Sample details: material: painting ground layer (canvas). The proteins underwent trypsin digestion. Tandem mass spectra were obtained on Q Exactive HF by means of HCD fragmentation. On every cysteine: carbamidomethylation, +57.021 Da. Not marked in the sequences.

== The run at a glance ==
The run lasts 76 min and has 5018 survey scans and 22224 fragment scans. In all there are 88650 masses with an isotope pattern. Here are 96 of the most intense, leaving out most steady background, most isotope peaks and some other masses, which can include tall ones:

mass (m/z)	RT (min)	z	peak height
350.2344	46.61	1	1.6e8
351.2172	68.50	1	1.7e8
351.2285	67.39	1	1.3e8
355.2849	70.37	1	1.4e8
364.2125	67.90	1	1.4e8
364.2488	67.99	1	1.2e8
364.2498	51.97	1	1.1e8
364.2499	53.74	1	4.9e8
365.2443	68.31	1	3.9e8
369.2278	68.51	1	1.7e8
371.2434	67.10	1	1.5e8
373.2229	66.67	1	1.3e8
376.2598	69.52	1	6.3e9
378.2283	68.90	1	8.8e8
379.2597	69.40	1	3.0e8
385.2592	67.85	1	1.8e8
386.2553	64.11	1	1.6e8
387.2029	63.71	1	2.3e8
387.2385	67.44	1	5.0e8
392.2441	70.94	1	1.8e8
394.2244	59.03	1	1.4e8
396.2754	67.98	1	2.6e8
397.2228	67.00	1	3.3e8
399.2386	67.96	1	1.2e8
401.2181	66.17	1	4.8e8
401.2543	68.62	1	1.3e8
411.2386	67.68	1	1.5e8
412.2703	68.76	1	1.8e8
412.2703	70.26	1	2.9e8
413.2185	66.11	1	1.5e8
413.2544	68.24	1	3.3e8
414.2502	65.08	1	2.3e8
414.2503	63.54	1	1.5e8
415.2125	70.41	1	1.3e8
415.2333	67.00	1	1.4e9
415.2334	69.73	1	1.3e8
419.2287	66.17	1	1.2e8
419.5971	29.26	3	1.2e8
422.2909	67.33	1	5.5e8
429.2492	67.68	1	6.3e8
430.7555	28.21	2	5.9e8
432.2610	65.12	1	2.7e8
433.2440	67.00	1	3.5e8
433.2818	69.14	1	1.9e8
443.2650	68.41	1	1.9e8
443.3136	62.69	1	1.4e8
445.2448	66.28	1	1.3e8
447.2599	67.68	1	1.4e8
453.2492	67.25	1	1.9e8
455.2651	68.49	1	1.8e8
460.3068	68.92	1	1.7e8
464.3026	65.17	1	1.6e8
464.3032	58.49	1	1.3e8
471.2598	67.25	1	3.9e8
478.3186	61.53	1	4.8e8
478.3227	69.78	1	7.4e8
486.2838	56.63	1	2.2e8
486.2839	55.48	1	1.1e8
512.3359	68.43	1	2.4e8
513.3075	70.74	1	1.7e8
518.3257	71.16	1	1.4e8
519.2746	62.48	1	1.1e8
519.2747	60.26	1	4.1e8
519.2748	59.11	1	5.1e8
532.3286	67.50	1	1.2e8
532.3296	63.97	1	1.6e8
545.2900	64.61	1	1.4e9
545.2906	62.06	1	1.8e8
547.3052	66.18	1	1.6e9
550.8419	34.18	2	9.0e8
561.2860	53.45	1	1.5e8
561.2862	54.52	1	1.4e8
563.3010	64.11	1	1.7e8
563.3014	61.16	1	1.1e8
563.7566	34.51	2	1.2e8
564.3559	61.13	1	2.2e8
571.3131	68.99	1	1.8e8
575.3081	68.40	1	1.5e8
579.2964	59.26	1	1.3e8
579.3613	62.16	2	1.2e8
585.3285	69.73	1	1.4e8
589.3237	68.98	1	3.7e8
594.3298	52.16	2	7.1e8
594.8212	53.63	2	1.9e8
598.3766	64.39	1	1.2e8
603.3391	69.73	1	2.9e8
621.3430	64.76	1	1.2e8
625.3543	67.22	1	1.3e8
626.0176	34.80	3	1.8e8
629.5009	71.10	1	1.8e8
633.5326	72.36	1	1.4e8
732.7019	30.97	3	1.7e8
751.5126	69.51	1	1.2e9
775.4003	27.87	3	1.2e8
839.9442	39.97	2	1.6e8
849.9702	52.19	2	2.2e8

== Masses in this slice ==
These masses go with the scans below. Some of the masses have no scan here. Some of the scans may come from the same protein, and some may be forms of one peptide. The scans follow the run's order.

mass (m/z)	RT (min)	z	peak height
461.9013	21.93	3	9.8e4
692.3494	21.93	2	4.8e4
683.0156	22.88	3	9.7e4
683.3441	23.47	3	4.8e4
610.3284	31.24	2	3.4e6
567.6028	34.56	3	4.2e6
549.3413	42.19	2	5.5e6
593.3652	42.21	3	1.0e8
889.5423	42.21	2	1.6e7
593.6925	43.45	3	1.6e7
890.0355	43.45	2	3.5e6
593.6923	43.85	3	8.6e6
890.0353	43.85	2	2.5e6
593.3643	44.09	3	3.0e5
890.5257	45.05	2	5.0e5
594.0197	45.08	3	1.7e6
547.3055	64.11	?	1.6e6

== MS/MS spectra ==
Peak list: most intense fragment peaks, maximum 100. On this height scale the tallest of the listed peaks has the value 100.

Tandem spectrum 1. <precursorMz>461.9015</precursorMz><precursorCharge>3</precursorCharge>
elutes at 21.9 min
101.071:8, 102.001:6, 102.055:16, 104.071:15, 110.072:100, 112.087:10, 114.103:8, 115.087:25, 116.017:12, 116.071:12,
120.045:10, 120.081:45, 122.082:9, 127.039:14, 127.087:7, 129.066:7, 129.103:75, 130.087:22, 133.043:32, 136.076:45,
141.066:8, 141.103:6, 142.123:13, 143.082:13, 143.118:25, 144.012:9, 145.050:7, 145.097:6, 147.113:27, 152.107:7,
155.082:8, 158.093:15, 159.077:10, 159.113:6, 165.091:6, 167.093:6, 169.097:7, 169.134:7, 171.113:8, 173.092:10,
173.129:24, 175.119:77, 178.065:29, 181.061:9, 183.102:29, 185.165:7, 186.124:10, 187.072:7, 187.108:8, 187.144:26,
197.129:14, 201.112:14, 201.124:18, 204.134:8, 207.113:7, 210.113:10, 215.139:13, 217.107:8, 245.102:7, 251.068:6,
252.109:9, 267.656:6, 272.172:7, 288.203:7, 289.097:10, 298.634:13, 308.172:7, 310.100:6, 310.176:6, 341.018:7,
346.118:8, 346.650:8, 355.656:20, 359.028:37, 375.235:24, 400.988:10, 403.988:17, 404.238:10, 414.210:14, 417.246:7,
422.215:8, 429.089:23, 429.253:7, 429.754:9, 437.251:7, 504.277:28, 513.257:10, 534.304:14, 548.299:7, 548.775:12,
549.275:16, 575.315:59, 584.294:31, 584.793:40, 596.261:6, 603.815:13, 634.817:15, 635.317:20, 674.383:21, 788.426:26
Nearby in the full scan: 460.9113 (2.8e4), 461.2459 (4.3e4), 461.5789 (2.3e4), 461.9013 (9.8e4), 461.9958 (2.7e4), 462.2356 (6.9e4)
Top candidate: CQGIHNVAESIR 99%
Protein: Bifunctional inhibitor/plant lipid transfer protein/seed storage helical domain-containing protein (LOC123150303, A0A3B6RB62, Triticum aestivum)
Matched peaks: 101.071 -> Imm-Q | 102.055 -> Imm-E | 110.072 -> Imm-H | 112.087 -> Imm-R-NH3 | 133.043 -> a1 | 158.093 -> y1-NH3 | 175.119 -> y1 | 288.203 -> y2 | 289.097 -> b2 | 298.634 -> b5++ | 308.172 -> int(GIH) | 346.118 -> b3 | 346.650 -> b6-H2O++ | 355.656 -> b6++ | 375.235 -> y3 | 422.215 -> int(GIHN) | 504.277 -> y4 | 548.299 -> y10++ | 575.315 -> y5 | 596.261 -> b5 | 603.815 -> y11-NH3++ | 674.383 -> y6 | 788.426 -> y7

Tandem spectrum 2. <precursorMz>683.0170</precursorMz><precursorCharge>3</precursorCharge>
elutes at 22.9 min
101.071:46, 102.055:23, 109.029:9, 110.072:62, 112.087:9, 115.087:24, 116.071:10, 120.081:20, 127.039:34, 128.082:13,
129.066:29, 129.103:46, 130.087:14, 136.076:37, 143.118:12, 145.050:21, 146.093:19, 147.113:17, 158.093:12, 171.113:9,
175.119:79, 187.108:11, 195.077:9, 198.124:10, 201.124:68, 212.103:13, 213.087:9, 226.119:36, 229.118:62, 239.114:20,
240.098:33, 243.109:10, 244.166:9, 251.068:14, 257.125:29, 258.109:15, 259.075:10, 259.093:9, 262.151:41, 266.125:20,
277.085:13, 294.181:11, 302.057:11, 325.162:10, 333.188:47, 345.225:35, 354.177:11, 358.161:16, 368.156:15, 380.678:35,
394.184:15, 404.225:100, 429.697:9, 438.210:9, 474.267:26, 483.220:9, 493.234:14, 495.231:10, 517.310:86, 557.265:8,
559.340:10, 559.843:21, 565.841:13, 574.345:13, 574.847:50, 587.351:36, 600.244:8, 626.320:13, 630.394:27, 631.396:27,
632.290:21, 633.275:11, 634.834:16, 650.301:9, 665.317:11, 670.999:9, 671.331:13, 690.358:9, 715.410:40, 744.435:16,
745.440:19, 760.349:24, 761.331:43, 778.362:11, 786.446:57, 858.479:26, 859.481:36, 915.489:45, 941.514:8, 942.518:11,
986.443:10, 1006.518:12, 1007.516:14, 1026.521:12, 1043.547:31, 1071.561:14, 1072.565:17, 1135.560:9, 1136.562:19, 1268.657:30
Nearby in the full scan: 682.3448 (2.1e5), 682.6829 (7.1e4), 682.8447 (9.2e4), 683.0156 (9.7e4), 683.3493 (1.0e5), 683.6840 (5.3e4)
Top candidate: QQQQHQPQQEAQLEGLR picked at isotope +1 99%
Protein: Bifunctional inhibitor/plant lipid transfer protein/seed storage helical domain-containing protein (LOC123150303, A0A3B6RB62, Triticum aestivum)
Matched peaks: 101.071 -> a1 | 102.055 -> Imm-E | 110.072 -> Imm-H | 112.087 -> Imm-R-NH3 | 158.093 -> y1-NH3 | 175.119 -> y1 | 239.114 -> b2-H2O | 240.098 -> b2-NH3 | 257.125 -> b2 | 294.181 -> y5++ | 345.225 -> y3 | 354.177 -> int(QPQ) | 368.156 -> b3-NH3 | 380.678 -> b6-H2O++ | 394.184 -> int(QQH) | 429.697 -> b7-NH3++ | 438.210 -> b7++ | 474.267 -> y4 | 483.220 -> int(PQQE) | 493.234 -> b8-H2O++ | 495.231 -> b4-H2O | 557.265 -> b9-H2O++ | 587.351 -> y5 | 626.320 -> y11-NH3++ | 632.290 -> b5-H2O | 633.275 -> b5-NH3 | 634.834 -> y11++ | 650.301 -> b5 | 715.410 -> y6 | 760.349 -> b6-H2O | 761.331 -> b6-NH3 | 778.362 -> b6 | 786.446 -> y7 | 915.489 -> y8 | 986.443 -> b8-NH3 | 1026.521 -> y9-NH3 | 1043.547 -> y9 | 1268.657 -> y11

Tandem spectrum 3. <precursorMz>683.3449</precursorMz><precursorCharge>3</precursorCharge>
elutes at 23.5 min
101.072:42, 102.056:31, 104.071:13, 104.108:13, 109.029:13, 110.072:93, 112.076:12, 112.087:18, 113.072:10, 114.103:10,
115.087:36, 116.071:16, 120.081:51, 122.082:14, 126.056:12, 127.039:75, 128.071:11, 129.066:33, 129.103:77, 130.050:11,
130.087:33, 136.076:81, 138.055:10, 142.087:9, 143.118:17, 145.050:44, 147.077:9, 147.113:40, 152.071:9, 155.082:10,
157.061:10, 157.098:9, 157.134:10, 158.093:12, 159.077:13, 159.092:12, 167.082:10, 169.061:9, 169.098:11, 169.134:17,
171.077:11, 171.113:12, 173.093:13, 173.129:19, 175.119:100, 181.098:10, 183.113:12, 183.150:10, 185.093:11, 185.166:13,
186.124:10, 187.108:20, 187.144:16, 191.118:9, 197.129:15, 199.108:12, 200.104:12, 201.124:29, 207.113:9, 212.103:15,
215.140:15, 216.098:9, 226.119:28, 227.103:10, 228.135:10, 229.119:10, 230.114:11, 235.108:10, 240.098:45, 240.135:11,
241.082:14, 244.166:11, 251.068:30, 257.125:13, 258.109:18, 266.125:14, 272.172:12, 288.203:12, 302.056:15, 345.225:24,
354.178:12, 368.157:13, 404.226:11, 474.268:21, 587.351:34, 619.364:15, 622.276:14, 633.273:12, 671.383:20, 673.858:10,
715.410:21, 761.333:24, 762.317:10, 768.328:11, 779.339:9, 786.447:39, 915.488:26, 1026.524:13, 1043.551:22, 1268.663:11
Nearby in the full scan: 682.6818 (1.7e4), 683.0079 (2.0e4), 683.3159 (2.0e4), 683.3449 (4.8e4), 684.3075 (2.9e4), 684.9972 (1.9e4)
Top candidate: Q[+0.9840]QQQHQPQQEAQLEGLR picked at isotope +1 70% / QQ[+0.9840]QQHQPQQEAQLEGLR picked at isotope +1 15%
Protein: Bifunctional inhibitor/plant lipid transfer protein/seed storage helical domain-containing protein (LOC123150303, A0A3B6RB62, Triticum aestivum), if the peptide is right
Matched peaks, taking the likeliest candidate: 101.072 -> Imm-Q | 102.056 -> a1 | 110.072 -> Imm-H | 112.087 -> Imm-R-NH3 | 158.093 -> y1-NH3 | 175.119 -> y1 | 230.114 -> a2 | 240.098 -> b2-H2O | 241.082 -> b2-NH3 | 258.109 -> b2 | 288.203 -> y2 | 345.225 -> y3 | 354.178 -> int(QPQ) | 368.157 -> b3-H2O | 474.268 -> y4 | 587.351 -> y5 | 622.276 -> b10-H2O++ | 633.273 -> b5-H2O | 715.410 -> y6 | 761.333 -> b6-H2O | 762.317 -> b6-NH3 | 779.339 -> b6 | 786.447 -> y7 | 915.488 -> y8 | 1026.524 -> y9-NH3 | 1043.551 -> y9 | 1268.663 -> y11

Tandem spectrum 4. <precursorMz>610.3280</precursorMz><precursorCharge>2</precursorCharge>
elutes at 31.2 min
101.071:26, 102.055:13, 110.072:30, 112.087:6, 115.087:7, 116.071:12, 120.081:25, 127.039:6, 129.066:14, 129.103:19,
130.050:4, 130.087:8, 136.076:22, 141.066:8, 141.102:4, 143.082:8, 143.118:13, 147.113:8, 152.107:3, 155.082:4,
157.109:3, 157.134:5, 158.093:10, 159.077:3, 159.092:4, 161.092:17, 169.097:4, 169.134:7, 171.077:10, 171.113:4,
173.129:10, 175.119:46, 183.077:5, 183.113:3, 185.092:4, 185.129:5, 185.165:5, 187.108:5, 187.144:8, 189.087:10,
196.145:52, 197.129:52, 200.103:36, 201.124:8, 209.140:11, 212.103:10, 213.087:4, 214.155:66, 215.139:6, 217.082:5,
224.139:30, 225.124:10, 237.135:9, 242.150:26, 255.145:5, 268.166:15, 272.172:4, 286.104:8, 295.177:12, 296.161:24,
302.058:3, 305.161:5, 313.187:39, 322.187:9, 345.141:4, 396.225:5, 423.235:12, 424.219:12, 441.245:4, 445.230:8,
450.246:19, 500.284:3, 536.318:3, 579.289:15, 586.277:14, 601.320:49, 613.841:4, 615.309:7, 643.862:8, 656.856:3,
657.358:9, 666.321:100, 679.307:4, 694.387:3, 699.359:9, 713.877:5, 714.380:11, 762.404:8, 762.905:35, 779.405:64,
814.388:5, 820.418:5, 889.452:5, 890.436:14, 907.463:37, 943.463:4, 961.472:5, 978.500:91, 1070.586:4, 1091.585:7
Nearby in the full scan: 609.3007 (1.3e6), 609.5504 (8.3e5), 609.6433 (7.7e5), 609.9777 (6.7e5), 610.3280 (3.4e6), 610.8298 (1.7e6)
Top candidate: QLAQISEQFR 99%
Protein: Bifunctional inhibitor/plant lipid transfer protein/seed storage helical domain-containing protein (LOC123150303, A0A3B6RB62, Triticum aestivum)
Matched peaks: 101.071 -> a1 | 102.055 -> Imm-E | 112.087 -> Imm-R-NH3 | 120.081 -> Imm-F | 157.109 -> y1-H2O | 157.134 -> int(LA-CO) | 158.093 -> y1-NH3 | 173.129 -> int(IS-CO) | 175.119 -> y1 | 183.113 -> int(IS-H2O) | 185.129 -> int(LA) | 189.087 -> int(SE-CO) | 200.103 -> int(AQ) | 201.124 -> int(IS) | 214.155 -> a2 | 217.082 -> int(SE) | 224.139 -> b2-H2O | 225.124 -> b2-NH3 | 242.150 -> b2 | 295.177 -> b3-H2O | 296.161 -> b3-NH3 | 305.161 -> y2-NH3 | 313.187 -> b3 | 322.187 -> y2 | 345.141 -> int(SEQ) | 423.235 -> b4-H2O | 424.219 -> b4-NH3 | 441.245 -> b4 | 445.230 -> y7-H2O++ | 450.246 -> y3 | 536.318 -> b5-H2O | 579.289 -> y4 | 601.320 -> prec-H2O++ | 666.321 -> y5 | 779.405 -> y6 | 889.452 -> y7-H2O | 890.436 -> y7-NH3 | 907.463 -> y7 | 961.472 -> y8-NH3 | 978.500 -> y8 | 1091.585 -> y9

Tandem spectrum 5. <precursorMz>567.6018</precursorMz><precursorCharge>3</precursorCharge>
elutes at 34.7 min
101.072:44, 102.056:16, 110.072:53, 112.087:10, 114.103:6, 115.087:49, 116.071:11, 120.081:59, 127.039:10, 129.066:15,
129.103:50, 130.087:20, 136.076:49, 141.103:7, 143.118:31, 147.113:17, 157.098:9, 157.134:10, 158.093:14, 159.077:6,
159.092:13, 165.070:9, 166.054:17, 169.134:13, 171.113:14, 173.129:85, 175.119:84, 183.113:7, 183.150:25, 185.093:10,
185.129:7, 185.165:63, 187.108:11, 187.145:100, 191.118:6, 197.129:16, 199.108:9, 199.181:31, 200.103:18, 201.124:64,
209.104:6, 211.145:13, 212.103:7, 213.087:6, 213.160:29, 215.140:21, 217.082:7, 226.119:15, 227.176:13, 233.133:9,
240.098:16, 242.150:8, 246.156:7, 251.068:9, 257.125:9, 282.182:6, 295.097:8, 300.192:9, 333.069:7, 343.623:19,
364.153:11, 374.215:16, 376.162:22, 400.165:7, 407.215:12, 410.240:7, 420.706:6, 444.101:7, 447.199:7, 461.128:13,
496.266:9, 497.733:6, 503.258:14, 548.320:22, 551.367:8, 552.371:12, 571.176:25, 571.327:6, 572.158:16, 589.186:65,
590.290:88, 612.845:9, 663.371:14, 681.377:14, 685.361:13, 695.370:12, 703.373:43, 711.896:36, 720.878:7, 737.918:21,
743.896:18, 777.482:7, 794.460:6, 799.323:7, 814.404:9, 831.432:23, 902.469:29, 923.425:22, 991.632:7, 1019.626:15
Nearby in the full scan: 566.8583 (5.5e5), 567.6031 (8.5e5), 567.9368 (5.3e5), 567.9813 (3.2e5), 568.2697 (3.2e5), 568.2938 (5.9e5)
Top candidate: not identified

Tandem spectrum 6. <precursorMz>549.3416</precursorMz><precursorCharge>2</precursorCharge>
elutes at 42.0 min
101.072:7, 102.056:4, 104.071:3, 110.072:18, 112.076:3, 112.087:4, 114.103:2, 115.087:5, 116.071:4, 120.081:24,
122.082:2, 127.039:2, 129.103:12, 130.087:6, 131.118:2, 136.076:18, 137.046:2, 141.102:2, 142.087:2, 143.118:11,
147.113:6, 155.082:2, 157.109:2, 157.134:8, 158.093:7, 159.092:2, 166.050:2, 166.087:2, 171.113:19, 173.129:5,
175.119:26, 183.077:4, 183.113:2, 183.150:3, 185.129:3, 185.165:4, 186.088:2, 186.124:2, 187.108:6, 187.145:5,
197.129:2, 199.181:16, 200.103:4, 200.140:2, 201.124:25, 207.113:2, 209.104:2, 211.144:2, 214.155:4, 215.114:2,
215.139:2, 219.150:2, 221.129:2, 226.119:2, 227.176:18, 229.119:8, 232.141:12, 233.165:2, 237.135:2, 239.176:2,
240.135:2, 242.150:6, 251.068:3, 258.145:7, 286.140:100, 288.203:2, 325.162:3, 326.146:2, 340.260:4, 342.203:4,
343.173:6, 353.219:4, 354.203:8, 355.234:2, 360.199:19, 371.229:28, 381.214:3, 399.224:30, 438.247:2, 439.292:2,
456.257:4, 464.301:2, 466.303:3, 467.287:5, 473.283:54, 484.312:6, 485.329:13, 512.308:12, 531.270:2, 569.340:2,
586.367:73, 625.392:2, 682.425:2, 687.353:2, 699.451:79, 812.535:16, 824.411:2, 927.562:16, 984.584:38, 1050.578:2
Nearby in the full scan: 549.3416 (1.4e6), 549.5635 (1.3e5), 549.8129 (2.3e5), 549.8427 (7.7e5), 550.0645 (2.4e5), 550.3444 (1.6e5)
Top candidate: IGDILLLQGR 99%
Protein: Predicted protein (F2DTW2, Hordeum vulgare)
Matched peaks: 101.072 -> Imm-Q | 112.087 -> Imm-R-NH3 | 143.118 -> a2 | 157.109 -> y1-H2O | 158.093 -> y1-NH3 | 171.113 -> b2 | 175.119 -> y1 | 186.088 -> int(QG) | 199.181 -> int(IL-CO) | 201.124 -> int(DI-CO) | 214.155 -> int(LQ-CO) | 215.114 -> y2-NH3 | 227.176 -> int(IL) | 229.119 -> int(DI) | 232.141 -> y2 | 242.150 -> int(LQ) | 258.145 -> a3 | 286.140 -> b3 | 340.260 -> int(ILL) | 342.203 -> int(DIL) | 343.173 -> y3-NH3 | 355.234 -> int(LLQ) | 360.199 -> y3 | 371.229 -> a4 | 381.214 -> b4-H2O | 399.224 -> b4 | 456.257 -> y4-NH3 | 473.283 -> y4 | 484.312 -> a5 | 512.308 -> b5 | 569.340 -> y5-NH3 | 586.367 -> y5 | 625.392 -> b6 | 682.425 -> y6-NH3 | 699.451 -> y6 | 812.535 -> y7 | 927.562 -> y8 | 984.584 -> y9

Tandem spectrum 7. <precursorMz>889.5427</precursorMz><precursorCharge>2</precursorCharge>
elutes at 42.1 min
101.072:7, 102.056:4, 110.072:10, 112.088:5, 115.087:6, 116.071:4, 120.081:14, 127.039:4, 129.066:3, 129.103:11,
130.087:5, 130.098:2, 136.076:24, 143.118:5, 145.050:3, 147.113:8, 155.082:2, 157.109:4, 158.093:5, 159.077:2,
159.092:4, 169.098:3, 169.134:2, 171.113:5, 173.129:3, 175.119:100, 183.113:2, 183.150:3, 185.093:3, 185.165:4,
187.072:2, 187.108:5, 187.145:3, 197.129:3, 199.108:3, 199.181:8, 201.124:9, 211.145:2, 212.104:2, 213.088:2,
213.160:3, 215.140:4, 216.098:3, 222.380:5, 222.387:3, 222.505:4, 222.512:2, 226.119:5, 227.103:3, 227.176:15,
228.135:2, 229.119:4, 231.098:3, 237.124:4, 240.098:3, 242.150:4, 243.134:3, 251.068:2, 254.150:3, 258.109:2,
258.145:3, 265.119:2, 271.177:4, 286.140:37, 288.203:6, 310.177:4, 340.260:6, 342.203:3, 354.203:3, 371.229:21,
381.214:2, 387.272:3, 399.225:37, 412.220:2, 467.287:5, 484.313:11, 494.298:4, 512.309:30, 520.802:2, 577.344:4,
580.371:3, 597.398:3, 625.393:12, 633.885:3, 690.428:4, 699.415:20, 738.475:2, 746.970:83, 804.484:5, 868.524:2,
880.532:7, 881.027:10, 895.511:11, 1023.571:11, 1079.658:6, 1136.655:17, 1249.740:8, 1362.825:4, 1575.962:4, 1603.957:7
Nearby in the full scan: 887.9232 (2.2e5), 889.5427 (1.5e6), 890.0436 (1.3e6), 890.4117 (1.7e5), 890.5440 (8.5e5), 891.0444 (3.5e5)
Compared with scan 6, this peptide measures about 680.40 Da heavier. Recurring here: scan 6's b2, b3, b4, b5, b6 and y1.
Top candidate: IGDILLLQGRPSQVIR 99%
Protein: Predicted protein (F2DTW2, Hordeum vulgare)
Matched peaks: 101.072 -> Imm-Q | 112.088 -> Imm-R-NH3 | 143.118 -> a2 | 157.109 -> y1-H2O | 158.093 -> y1-NH3 | 171.113 -> b2 | 175.119 -> y1 | 185.093 -> int(PS) | 185.165 -> int(VI-CO) | 199.181 -> int(IL-CO) | 201.124 -> int(DI-CO) | 213.160 -> int(VI) | 216.098 -> int(SQ) | 227.176 -> int(IL) | 228.135 -> int(QV) | 229.119 -> int(DI) | 242.150 -> int(LQ) | 258.145 -> a3 | 271.177 -> y2-NH3 | 286.140 -> b3 | 288.203 -> y2 | 340.260 -> int(ILL) | 342.203 -> int(DIL) | 371.229 -> a4 | 381.214 -> b4-H2O | 387.272 -> y3 | 399.225 -> b4 | 412.220 -> int(PSQV) | 484.313 -> a5 | 494.298 -> b5-H2O | 512.309 -> b5 | 520.802 -> y9++ | 577.344 -> y10++ | 597.398 -> a6 | 625.393 -> b6 | 633.885 -> y11++ | 690.428 -> y12++ | 699.415 -> y6 | 738.475 -> b7 | 746.970 -> y13++ | 804.484 -> y14++ | 880.532 -> prec-H2O++ | 881.027 -> prec-NH3++ | 895.511 -> y8-NH3 | 1023.571 -> y9-NH3 | 1079.658 -> b10 | 1136.655 -> y10-NH3 | 1249.740 -> y11-NH3 | 1362.825 -> y12-NH3 | 1575.962 -> a15 | 1603.957 -> b15

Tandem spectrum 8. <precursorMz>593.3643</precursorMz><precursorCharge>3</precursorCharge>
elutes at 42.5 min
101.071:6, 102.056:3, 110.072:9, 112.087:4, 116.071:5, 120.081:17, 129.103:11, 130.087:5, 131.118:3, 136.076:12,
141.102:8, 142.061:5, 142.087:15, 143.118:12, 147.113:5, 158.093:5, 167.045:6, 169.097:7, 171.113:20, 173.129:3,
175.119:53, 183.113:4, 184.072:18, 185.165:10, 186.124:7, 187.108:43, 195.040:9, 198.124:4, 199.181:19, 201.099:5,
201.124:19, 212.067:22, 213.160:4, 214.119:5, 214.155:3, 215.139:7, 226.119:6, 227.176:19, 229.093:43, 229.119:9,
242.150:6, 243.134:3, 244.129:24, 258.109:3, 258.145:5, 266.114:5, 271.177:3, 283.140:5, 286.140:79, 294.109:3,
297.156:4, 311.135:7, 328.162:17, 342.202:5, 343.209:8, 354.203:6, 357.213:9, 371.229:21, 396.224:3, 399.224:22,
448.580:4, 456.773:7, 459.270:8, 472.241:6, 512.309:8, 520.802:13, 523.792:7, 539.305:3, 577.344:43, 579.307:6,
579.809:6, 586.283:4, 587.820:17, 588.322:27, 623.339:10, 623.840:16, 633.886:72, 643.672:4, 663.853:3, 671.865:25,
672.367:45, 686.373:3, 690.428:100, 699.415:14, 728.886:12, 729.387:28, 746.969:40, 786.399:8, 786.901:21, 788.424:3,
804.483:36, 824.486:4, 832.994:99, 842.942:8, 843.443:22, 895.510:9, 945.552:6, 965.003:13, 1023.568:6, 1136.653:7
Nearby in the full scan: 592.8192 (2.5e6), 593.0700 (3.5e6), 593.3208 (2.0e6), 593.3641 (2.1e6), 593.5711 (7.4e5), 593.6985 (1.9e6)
Same neutral mass as scan 7, in a different charge state and at about the same time. The peaks in common include scan 7's y1, y6, y9++, y10++, y11++, y12++, y13++ and y14++.
Top candidate: IGDILLLQGRPSQVIR 99%
Protein: Predicted protein (F2DTW2, Hordeum vulgare)
Matched peaks: 101.071 -> Imm-Q | 112.087 -> Imm-R-NH3 | 143.118 -> a2 | 158.093 -> y1-NH3 | 171.113 -> b2 | 175.119 -> y1 | 185.165 -> int(VI-CO) | 199.181 -> int(IL-CO) | 201.124 -> int(DI-CO) | 213.160 -> int(VI) | 214.155 -> int(LQ-CO) | 227.176 -> int(IL) | 229.119 -> int(DI) | 242.150 -> int(LQ) | 258.145 -> a3 | 271.177 -> y2-NH3 | 286.140 -> b3 | 342.202 -> int(DIL) | 371.229 -> a4 | 399.224 -> b4 | 456.773 -> y8++ | 512.309 -> b5 | 520.802 -> y9++ | 577.344 -> y10++ | 633.886 -> y11++ | 690.428 -> y12++ | 699.415 -> y6 | 746.969 -> y13++ | 804.483 -> y14++ | 824.486 -> y15-NH3++ | 832.994 -> y15++ | 895.510 -> y8-NH3 | 1023.568 -> y9-NH3 | 1136.653 -> y10-NH3

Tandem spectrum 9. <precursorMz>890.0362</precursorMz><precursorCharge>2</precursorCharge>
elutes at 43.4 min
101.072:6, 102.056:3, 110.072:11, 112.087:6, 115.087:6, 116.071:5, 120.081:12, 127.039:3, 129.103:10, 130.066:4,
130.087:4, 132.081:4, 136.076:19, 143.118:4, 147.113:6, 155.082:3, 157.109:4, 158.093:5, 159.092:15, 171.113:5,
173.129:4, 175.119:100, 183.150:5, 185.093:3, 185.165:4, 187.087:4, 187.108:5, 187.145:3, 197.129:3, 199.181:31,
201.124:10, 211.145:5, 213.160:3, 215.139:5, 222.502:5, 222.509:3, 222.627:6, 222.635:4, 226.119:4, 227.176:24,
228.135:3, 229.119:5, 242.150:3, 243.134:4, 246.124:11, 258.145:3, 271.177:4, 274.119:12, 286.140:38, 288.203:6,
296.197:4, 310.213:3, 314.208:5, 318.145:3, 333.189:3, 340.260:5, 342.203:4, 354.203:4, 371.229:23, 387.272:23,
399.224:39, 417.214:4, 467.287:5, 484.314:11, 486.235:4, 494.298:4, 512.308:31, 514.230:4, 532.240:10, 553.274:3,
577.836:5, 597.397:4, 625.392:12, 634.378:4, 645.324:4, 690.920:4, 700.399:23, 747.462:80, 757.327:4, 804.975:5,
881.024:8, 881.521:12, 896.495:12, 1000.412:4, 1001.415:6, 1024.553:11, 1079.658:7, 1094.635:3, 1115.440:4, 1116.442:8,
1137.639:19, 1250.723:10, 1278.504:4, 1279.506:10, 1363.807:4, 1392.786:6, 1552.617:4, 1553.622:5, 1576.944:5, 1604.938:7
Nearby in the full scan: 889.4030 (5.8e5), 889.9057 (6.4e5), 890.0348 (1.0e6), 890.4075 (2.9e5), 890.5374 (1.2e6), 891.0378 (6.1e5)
Compared with scan 8, the neutral mass is about 0.99 Da heavier. The peaks in common include scan 8's b2, b3, b4, b5 and y1. Shifted by that mass, divided by the ion's charge: that scan's y6 to 700.399, y10++ to 577.836, y11++ to 634.378, y12++ to 690.920, y13++ to 747.462.
Top candidate: IGDILLLQGRPSQ[+0.9840]VIR 98%
Protein: Predicted protein (F2DTW2, Hordeum vulgare)
Matched peaks: 101.072 -> Imm-Q | 112.087 -> Imm-R-NH3 | 143.118 -> a2 | 157.109 -> y1-H2O | 158.093 -> y1-NH3 | 171.113 -> b2 | 175.119 -> y1 | 185.093 -> int(PS) | 185.165 -> int(VI-CO) | 199.181 -> int(IL-CO) | 201.124 -> int(DI-CO) | 213.160 -> int(VI) | 227.176 -> int(IL) | 229.119 -> int(DI) | 242.150 -> int(LQ) | 258.145 -> a3 | 271.177 -> y2-NH3 | 286.140 -> b3 | 288.203 -> y2 | 340.260 -> int(ILL) | 342.203 -> int(DIL) | 371.229 -> a4 | 387.272 -> y3 | 399.224 -> b4 | 484.314 -> a5 | 494.298 -> b5-H2O | 512.308 -> b5 | 577.836 -> y10++ | 597.397 -> a6 | 625.392 -> b6 | 634.378 -> y11++ | 690.920 -> y12++ | 700.399 -> y6 | 747.462 -> y13++ | 804.975 -> y14++ | 881.024 -> prec-H2O++ | 881.521 -> prec-NH3++ | 896.495 -> y8-NH3 | 1024.553 -> y9-NH3 | 1079.658 -> b10 | 1137.639 -> y10-NH3 | 1250.723 -> y11-NH3 | 1363.807 -> y12-NH3 | 1392.786 -> b13 | 1576.944 -> a15 | 1604.938 -> b15

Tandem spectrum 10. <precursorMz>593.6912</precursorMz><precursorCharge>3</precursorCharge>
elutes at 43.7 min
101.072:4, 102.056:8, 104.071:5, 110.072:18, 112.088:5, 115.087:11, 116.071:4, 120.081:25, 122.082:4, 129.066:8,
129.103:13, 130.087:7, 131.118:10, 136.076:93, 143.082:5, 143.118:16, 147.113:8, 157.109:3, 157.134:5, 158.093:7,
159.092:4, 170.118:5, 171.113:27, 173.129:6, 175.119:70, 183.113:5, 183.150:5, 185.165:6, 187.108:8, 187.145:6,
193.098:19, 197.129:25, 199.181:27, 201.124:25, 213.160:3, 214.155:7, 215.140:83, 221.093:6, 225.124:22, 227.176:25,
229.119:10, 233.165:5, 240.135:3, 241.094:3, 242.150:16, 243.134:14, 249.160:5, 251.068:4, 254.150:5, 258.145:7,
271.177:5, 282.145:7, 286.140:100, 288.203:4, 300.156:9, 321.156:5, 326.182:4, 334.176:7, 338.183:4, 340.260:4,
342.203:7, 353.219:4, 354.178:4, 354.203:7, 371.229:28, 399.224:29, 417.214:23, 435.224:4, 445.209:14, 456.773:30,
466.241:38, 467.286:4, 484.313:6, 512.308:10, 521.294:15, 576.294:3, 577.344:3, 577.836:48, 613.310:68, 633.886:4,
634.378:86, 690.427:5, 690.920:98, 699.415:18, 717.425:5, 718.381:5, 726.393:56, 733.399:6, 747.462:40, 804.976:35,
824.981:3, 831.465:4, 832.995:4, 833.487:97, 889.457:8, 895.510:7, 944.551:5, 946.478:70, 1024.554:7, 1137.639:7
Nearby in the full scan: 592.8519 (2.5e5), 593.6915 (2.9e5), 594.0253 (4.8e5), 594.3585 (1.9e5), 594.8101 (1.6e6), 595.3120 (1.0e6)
The same neutral mass as scan 9, in a different charge state and at about the same time. A modification may sit on another residue here, which would move the fragments between the two sites. Shared peaks include scan 9's b5, y1, y2, y10++, y11++, y12++, y13++ and y14++.
Top candidate: IGDILLLQ[+0.9840]GRPSQVIR 99%
Protein: Predicted protein (F2DTW2, Hordeum vulgare)
Matched peaks: 101.072 -> Imm-Q | 112.088 -> Imm-R-NH3 | 143.118 -> a2 | 157.109 -> y1-H2O | 158.093 -> y1-NH3 | 171.113 -> b2 | 175.119 -> y1 | 185.165 -> int(VI-CO) | 199.181 -> int(IL-CO) | 201.124 -> int(DI-CO) | 213.160 -> int(VI) | 215.140 -> int(LQ[+0.9840]-CO) | 227.176 -> int(IL) | 229.119 -> int(DI) | 243.134 -> int(LQ[+0.9840]) | 258.145 -> a3 | 271.177 -> y2-NH3 | 286.140 -> b3 | 288.203 -> y2 | 300.156 -> int(LQ[+0.9840]G) | 340.260 -> int(ILL) | 342.203 -> int(DIL) | 371.229 -> a4 | 399.224 -> b4 | 456.773 -> y8++ | 484.313 -> a5 | 512.308 -> b5 | 521.294 -> y9++ | 577.836 -> y10++ | 634.378 -> y11++ | 690.920 -> y12++ | 699.415 -> y6 | 747.462 -> y13++ | 804.976 -> y14++ | 824.981 -> y15-NH3++ | 833.487 -> y15++ | 895.510 -> y8-NH3 | 1024.554 -> y9-NH3 | 1137.639 -> y10-NH3

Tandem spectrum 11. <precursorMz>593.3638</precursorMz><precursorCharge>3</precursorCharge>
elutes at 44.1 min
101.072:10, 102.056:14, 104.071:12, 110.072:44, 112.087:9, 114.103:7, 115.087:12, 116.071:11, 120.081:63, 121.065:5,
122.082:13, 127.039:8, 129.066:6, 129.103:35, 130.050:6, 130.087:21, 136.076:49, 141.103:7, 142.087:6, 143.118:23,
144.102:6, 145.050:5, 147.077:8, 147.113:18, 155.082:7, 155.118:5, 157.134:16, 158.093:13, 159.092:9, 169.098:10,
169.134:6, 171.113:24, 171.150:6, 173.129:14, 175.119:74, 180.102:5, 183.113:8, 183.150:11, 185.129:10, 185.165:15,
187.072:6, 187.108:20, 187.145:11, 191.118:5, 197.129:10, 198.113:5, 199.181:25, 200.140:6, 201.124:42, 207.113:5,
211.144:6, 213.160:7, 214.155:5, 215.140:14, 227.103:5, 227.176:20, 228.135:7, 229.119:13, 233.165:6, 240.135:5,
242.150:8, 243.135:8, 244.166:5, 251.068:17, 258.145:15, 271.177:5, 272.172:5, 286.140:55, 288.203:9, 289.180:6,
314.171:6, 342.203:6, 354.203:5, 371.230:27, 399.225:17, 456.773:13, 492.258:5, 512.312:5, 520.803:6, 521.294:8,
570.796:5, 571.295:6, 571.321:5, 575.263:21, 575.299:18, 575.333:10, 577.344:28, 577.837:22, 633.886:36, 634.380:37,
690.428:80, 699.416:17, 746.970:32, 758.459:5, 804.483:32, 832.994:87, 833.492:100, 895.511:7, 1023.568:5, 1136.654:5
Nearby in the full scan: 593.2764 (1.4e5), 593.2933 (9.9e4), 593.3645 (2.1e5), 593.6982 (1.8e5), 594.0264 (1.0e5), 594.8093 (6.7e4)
Same neutral mass as scan 7, at another charge, but 2 min later. Recurring here: scan 7's y2, y6, y9++, y10++, y11++, y12++, y13++ and y14++.
Top candidate: IGDILLLQGRPSQVIR 99%
Protein: Predicted protein (F2DTW2, Hordeum vulgare)
Matched peaks: 101.072 -> Imm-Q | 112.087 -> Imm-R-NH3 | 143.118 -> a2 | 158.093 -> y1-NH3 | 171.113 -> b2 | 175.119 -> y1 | 258.145 -> a3 | 271.177 -> y2-NH3 | 286.140 -> b3 | 288.203 -> y2 | 342.203 -> int(DIL) | 371.230 -> a4 | 399.225 -> b4 | 456.773 -> y8++ | 512.312 -> b5 | 520.803 -> y9++ | 577.344 -> y10++ | 633.886 -> y11++ | 690.428 -> y12++ | 699.416 -> y6 | 746.970 -> y13++ | 804.483 -> y14++ | 832.994 -> y15++ | 833.492 -> y15++ isotope | 895.511 -> y8-NH3 | 1023.568 -> y9-NH3 | 1136.654 -> y10-NH3

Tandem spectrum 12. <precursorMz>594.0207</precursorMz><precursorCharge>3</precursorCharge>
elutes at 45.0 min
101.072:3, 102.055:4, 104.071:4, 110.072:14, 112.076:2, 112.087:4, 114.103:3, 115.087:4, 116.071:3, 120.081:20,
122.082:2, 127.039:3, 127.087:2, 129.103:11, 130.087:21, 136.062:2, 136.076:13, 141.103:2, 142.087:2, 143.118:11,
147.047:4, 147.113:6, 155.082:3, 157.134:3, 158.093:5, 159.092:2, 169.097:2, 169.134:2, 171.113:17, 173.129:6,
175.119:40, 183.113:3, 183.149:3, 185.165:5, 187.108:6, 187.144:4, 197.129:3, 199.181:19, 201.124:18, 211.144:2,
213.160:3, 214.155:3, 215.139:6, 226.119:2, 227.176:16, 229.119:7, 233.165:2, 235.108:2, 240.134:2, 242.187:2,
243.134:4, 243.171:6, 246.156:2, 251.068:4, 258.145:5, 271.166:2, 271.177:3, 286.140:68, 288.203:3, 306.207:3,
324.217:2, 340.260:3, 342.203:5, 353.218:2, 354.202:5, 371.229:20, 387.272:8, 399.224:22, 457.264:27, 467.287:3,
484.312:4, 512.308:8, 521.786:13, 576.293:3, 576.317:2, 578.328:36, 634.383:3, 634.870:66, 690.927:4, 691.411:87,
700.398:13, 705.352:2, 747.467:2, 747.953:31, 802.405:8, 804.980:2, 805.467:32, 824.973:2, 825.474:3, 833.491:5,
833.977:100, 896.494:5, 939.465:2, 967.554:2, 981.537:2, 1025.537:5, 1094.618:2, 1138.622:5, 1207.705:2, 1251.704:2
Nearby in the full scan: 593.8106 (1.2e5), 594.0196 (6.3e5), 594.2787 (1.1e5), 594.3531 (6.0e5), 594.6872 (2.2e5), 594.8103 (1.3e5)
Against scan 9, this peptide measures about 0.98 Da heavier. The peaks in common include scan 9's b2, b3, b4, b5, y1, y2, y3 and y6. Moved by the same mass, divided by the ion's charge: scan 9's y10++ to 578.328, y11++ to 634.870, y12++ to 691.411, y13++ to 747.953, y14++ to 805.467.
Top candidate: IGDILLLQ[+0.9840]GRPSQ[+0.9840]VIR 99%
Protein: Predicted protein (F2DTW2, Hordeum vulgare)
Matched peaks: 112.087 -> Imm-R-NH3 | 143.118 -> a2 | 158.093 -> y1-NH3 | 171.113 -> b2 | 175.119 -> y1 | 185.165 -> int(VI-CO) | 199.181 -> int(IL-CO) | 201.124 -> int(DI-CO) | 213.160 -> int(VI) | 215.139 -> int(LQ[+0.9840]-CO) | 227.176 -> int(IL) | 229.119 -> int(DI) | 243.134 -> int(LQ[+0.9840]) | 258.145 -> a3 | 271.177 -> y2-NH3 | 286.140 -> b3 | 288.203 -> y2 | 340.260 -> int(ILL) | 342.203 -> int(DIL) | 371.229 -> a4 | 387.272 -> y3 | 399.224 -> b4 | 457.264 -> y8++ | 484.312 -> a5 | 512.308 -> b5 | 521.786 -> y9++ | 578.328 -> y10++ | 634.870 -> y11++ | 691.411 -> y12++ | 700.398 -> y6 | 747.953 -> y13++ | 805.467 -> y14++ | 824.973 -> y15-H2O++ | 825.474 -> y15-H2O++ isotope | 833.977 -> y15++ | 896.494 -> y8-NH3 | 1025.537 -> y9-NH3 | 1138.622 -> y10-NH3 | 1251.704 -> y11-NH3

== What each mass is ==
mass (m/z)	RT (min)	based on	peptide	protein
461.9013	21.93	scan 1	CQGIHNVAESIR	Bifunctional inhibitor/plant lipid transfer protein/seed storage helical domain-containing protein (A0A3B6RB62)
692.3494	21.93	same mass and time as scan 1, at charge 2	CQGIHNVAESIR	Bifunctional inhibitor/plant lipid transfer protein/seed storage helical domain-containing protein (A0A3B6RB62)
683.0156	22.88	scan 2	QQQQHQPQQEAQLEGLR picked at isotope +1	Bifunctional inhibitor/plant lipid transfer protein/seed storage helical domain-containing protein (A0A3B6RB62)
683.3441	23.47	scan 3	Q[+0.9840]QQQHQPQQEAQLEGLR picked at isotope +1 (uncertain)	Bifunctional inhibitor/plant lipid transfer protein/seed storage helical domain-containing protein (A0A3B6RB62), if the peptide is right
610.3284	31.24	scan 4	QLAQISEQFR	Bifunctional inhibitor/plant lipid transfer protein/seed storage helical domain-containing protein (A0A3B6RB62)
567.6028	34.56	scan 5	unlabelled	-
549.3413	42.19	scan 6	IGDILLLQGR	Predicted protein (F2DTW2)
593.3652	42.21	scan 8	IGDILLLQGRPSQVIR	Predicted protein (F2DTW2)
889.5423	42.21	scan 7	IGDILLLQGRPSQVIR	Predicted protein (F2DTW2)
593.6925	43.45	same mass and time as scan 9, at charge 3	IGDILLLQGRPSQ[+0.9840]VIR	Predicted protein (F2DTW2)
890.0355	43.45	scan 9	IGDILLLQGRPSQ[+0.9840]VIR	Predicted protein (F2DTW2)
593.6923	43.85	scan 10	IGDILLLQ[+0.9840]GRPSQVIR	Predicted protein (F2DTW2)
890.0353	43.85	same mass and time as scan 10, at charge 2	IGDILLLQ[+0.9840]GRPSQVIR	Predicted protein (F2DTW2)
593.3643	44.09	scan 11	IGDILLLQGRPSQVIR	Predicted protein (F2DTW2)
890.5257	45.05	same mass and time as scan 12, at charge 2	IGDILLLQ[+0.9840]GRPSQ[+0.9840]VIR	Predicted protein (F2DTW2)
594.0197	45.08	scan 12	IGDILLLQ[+0.9840]GRPSQ[+0.9840]VIR	Predicted protein (F2DTW2)
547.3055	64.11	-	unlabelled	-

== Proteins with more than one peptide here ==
- Scans 1, 2 and 4: 3 peptides of Bifunctional inhibitor/plant lipid transfer protein/seed storage helical domain-containing protein (LOC123150303, A0A3B6RB62, Triticum aestivum). These scans cover residues 203-241 of its 280 residues. Scan 3 may belong here too.
- Scans 6, 7, 8, 9, 10, 11 and 12: 2 peptides of Predicted protein (F2DTW2, Hordeum vulgare). These scans cover residues 84-99 of its 219 residues.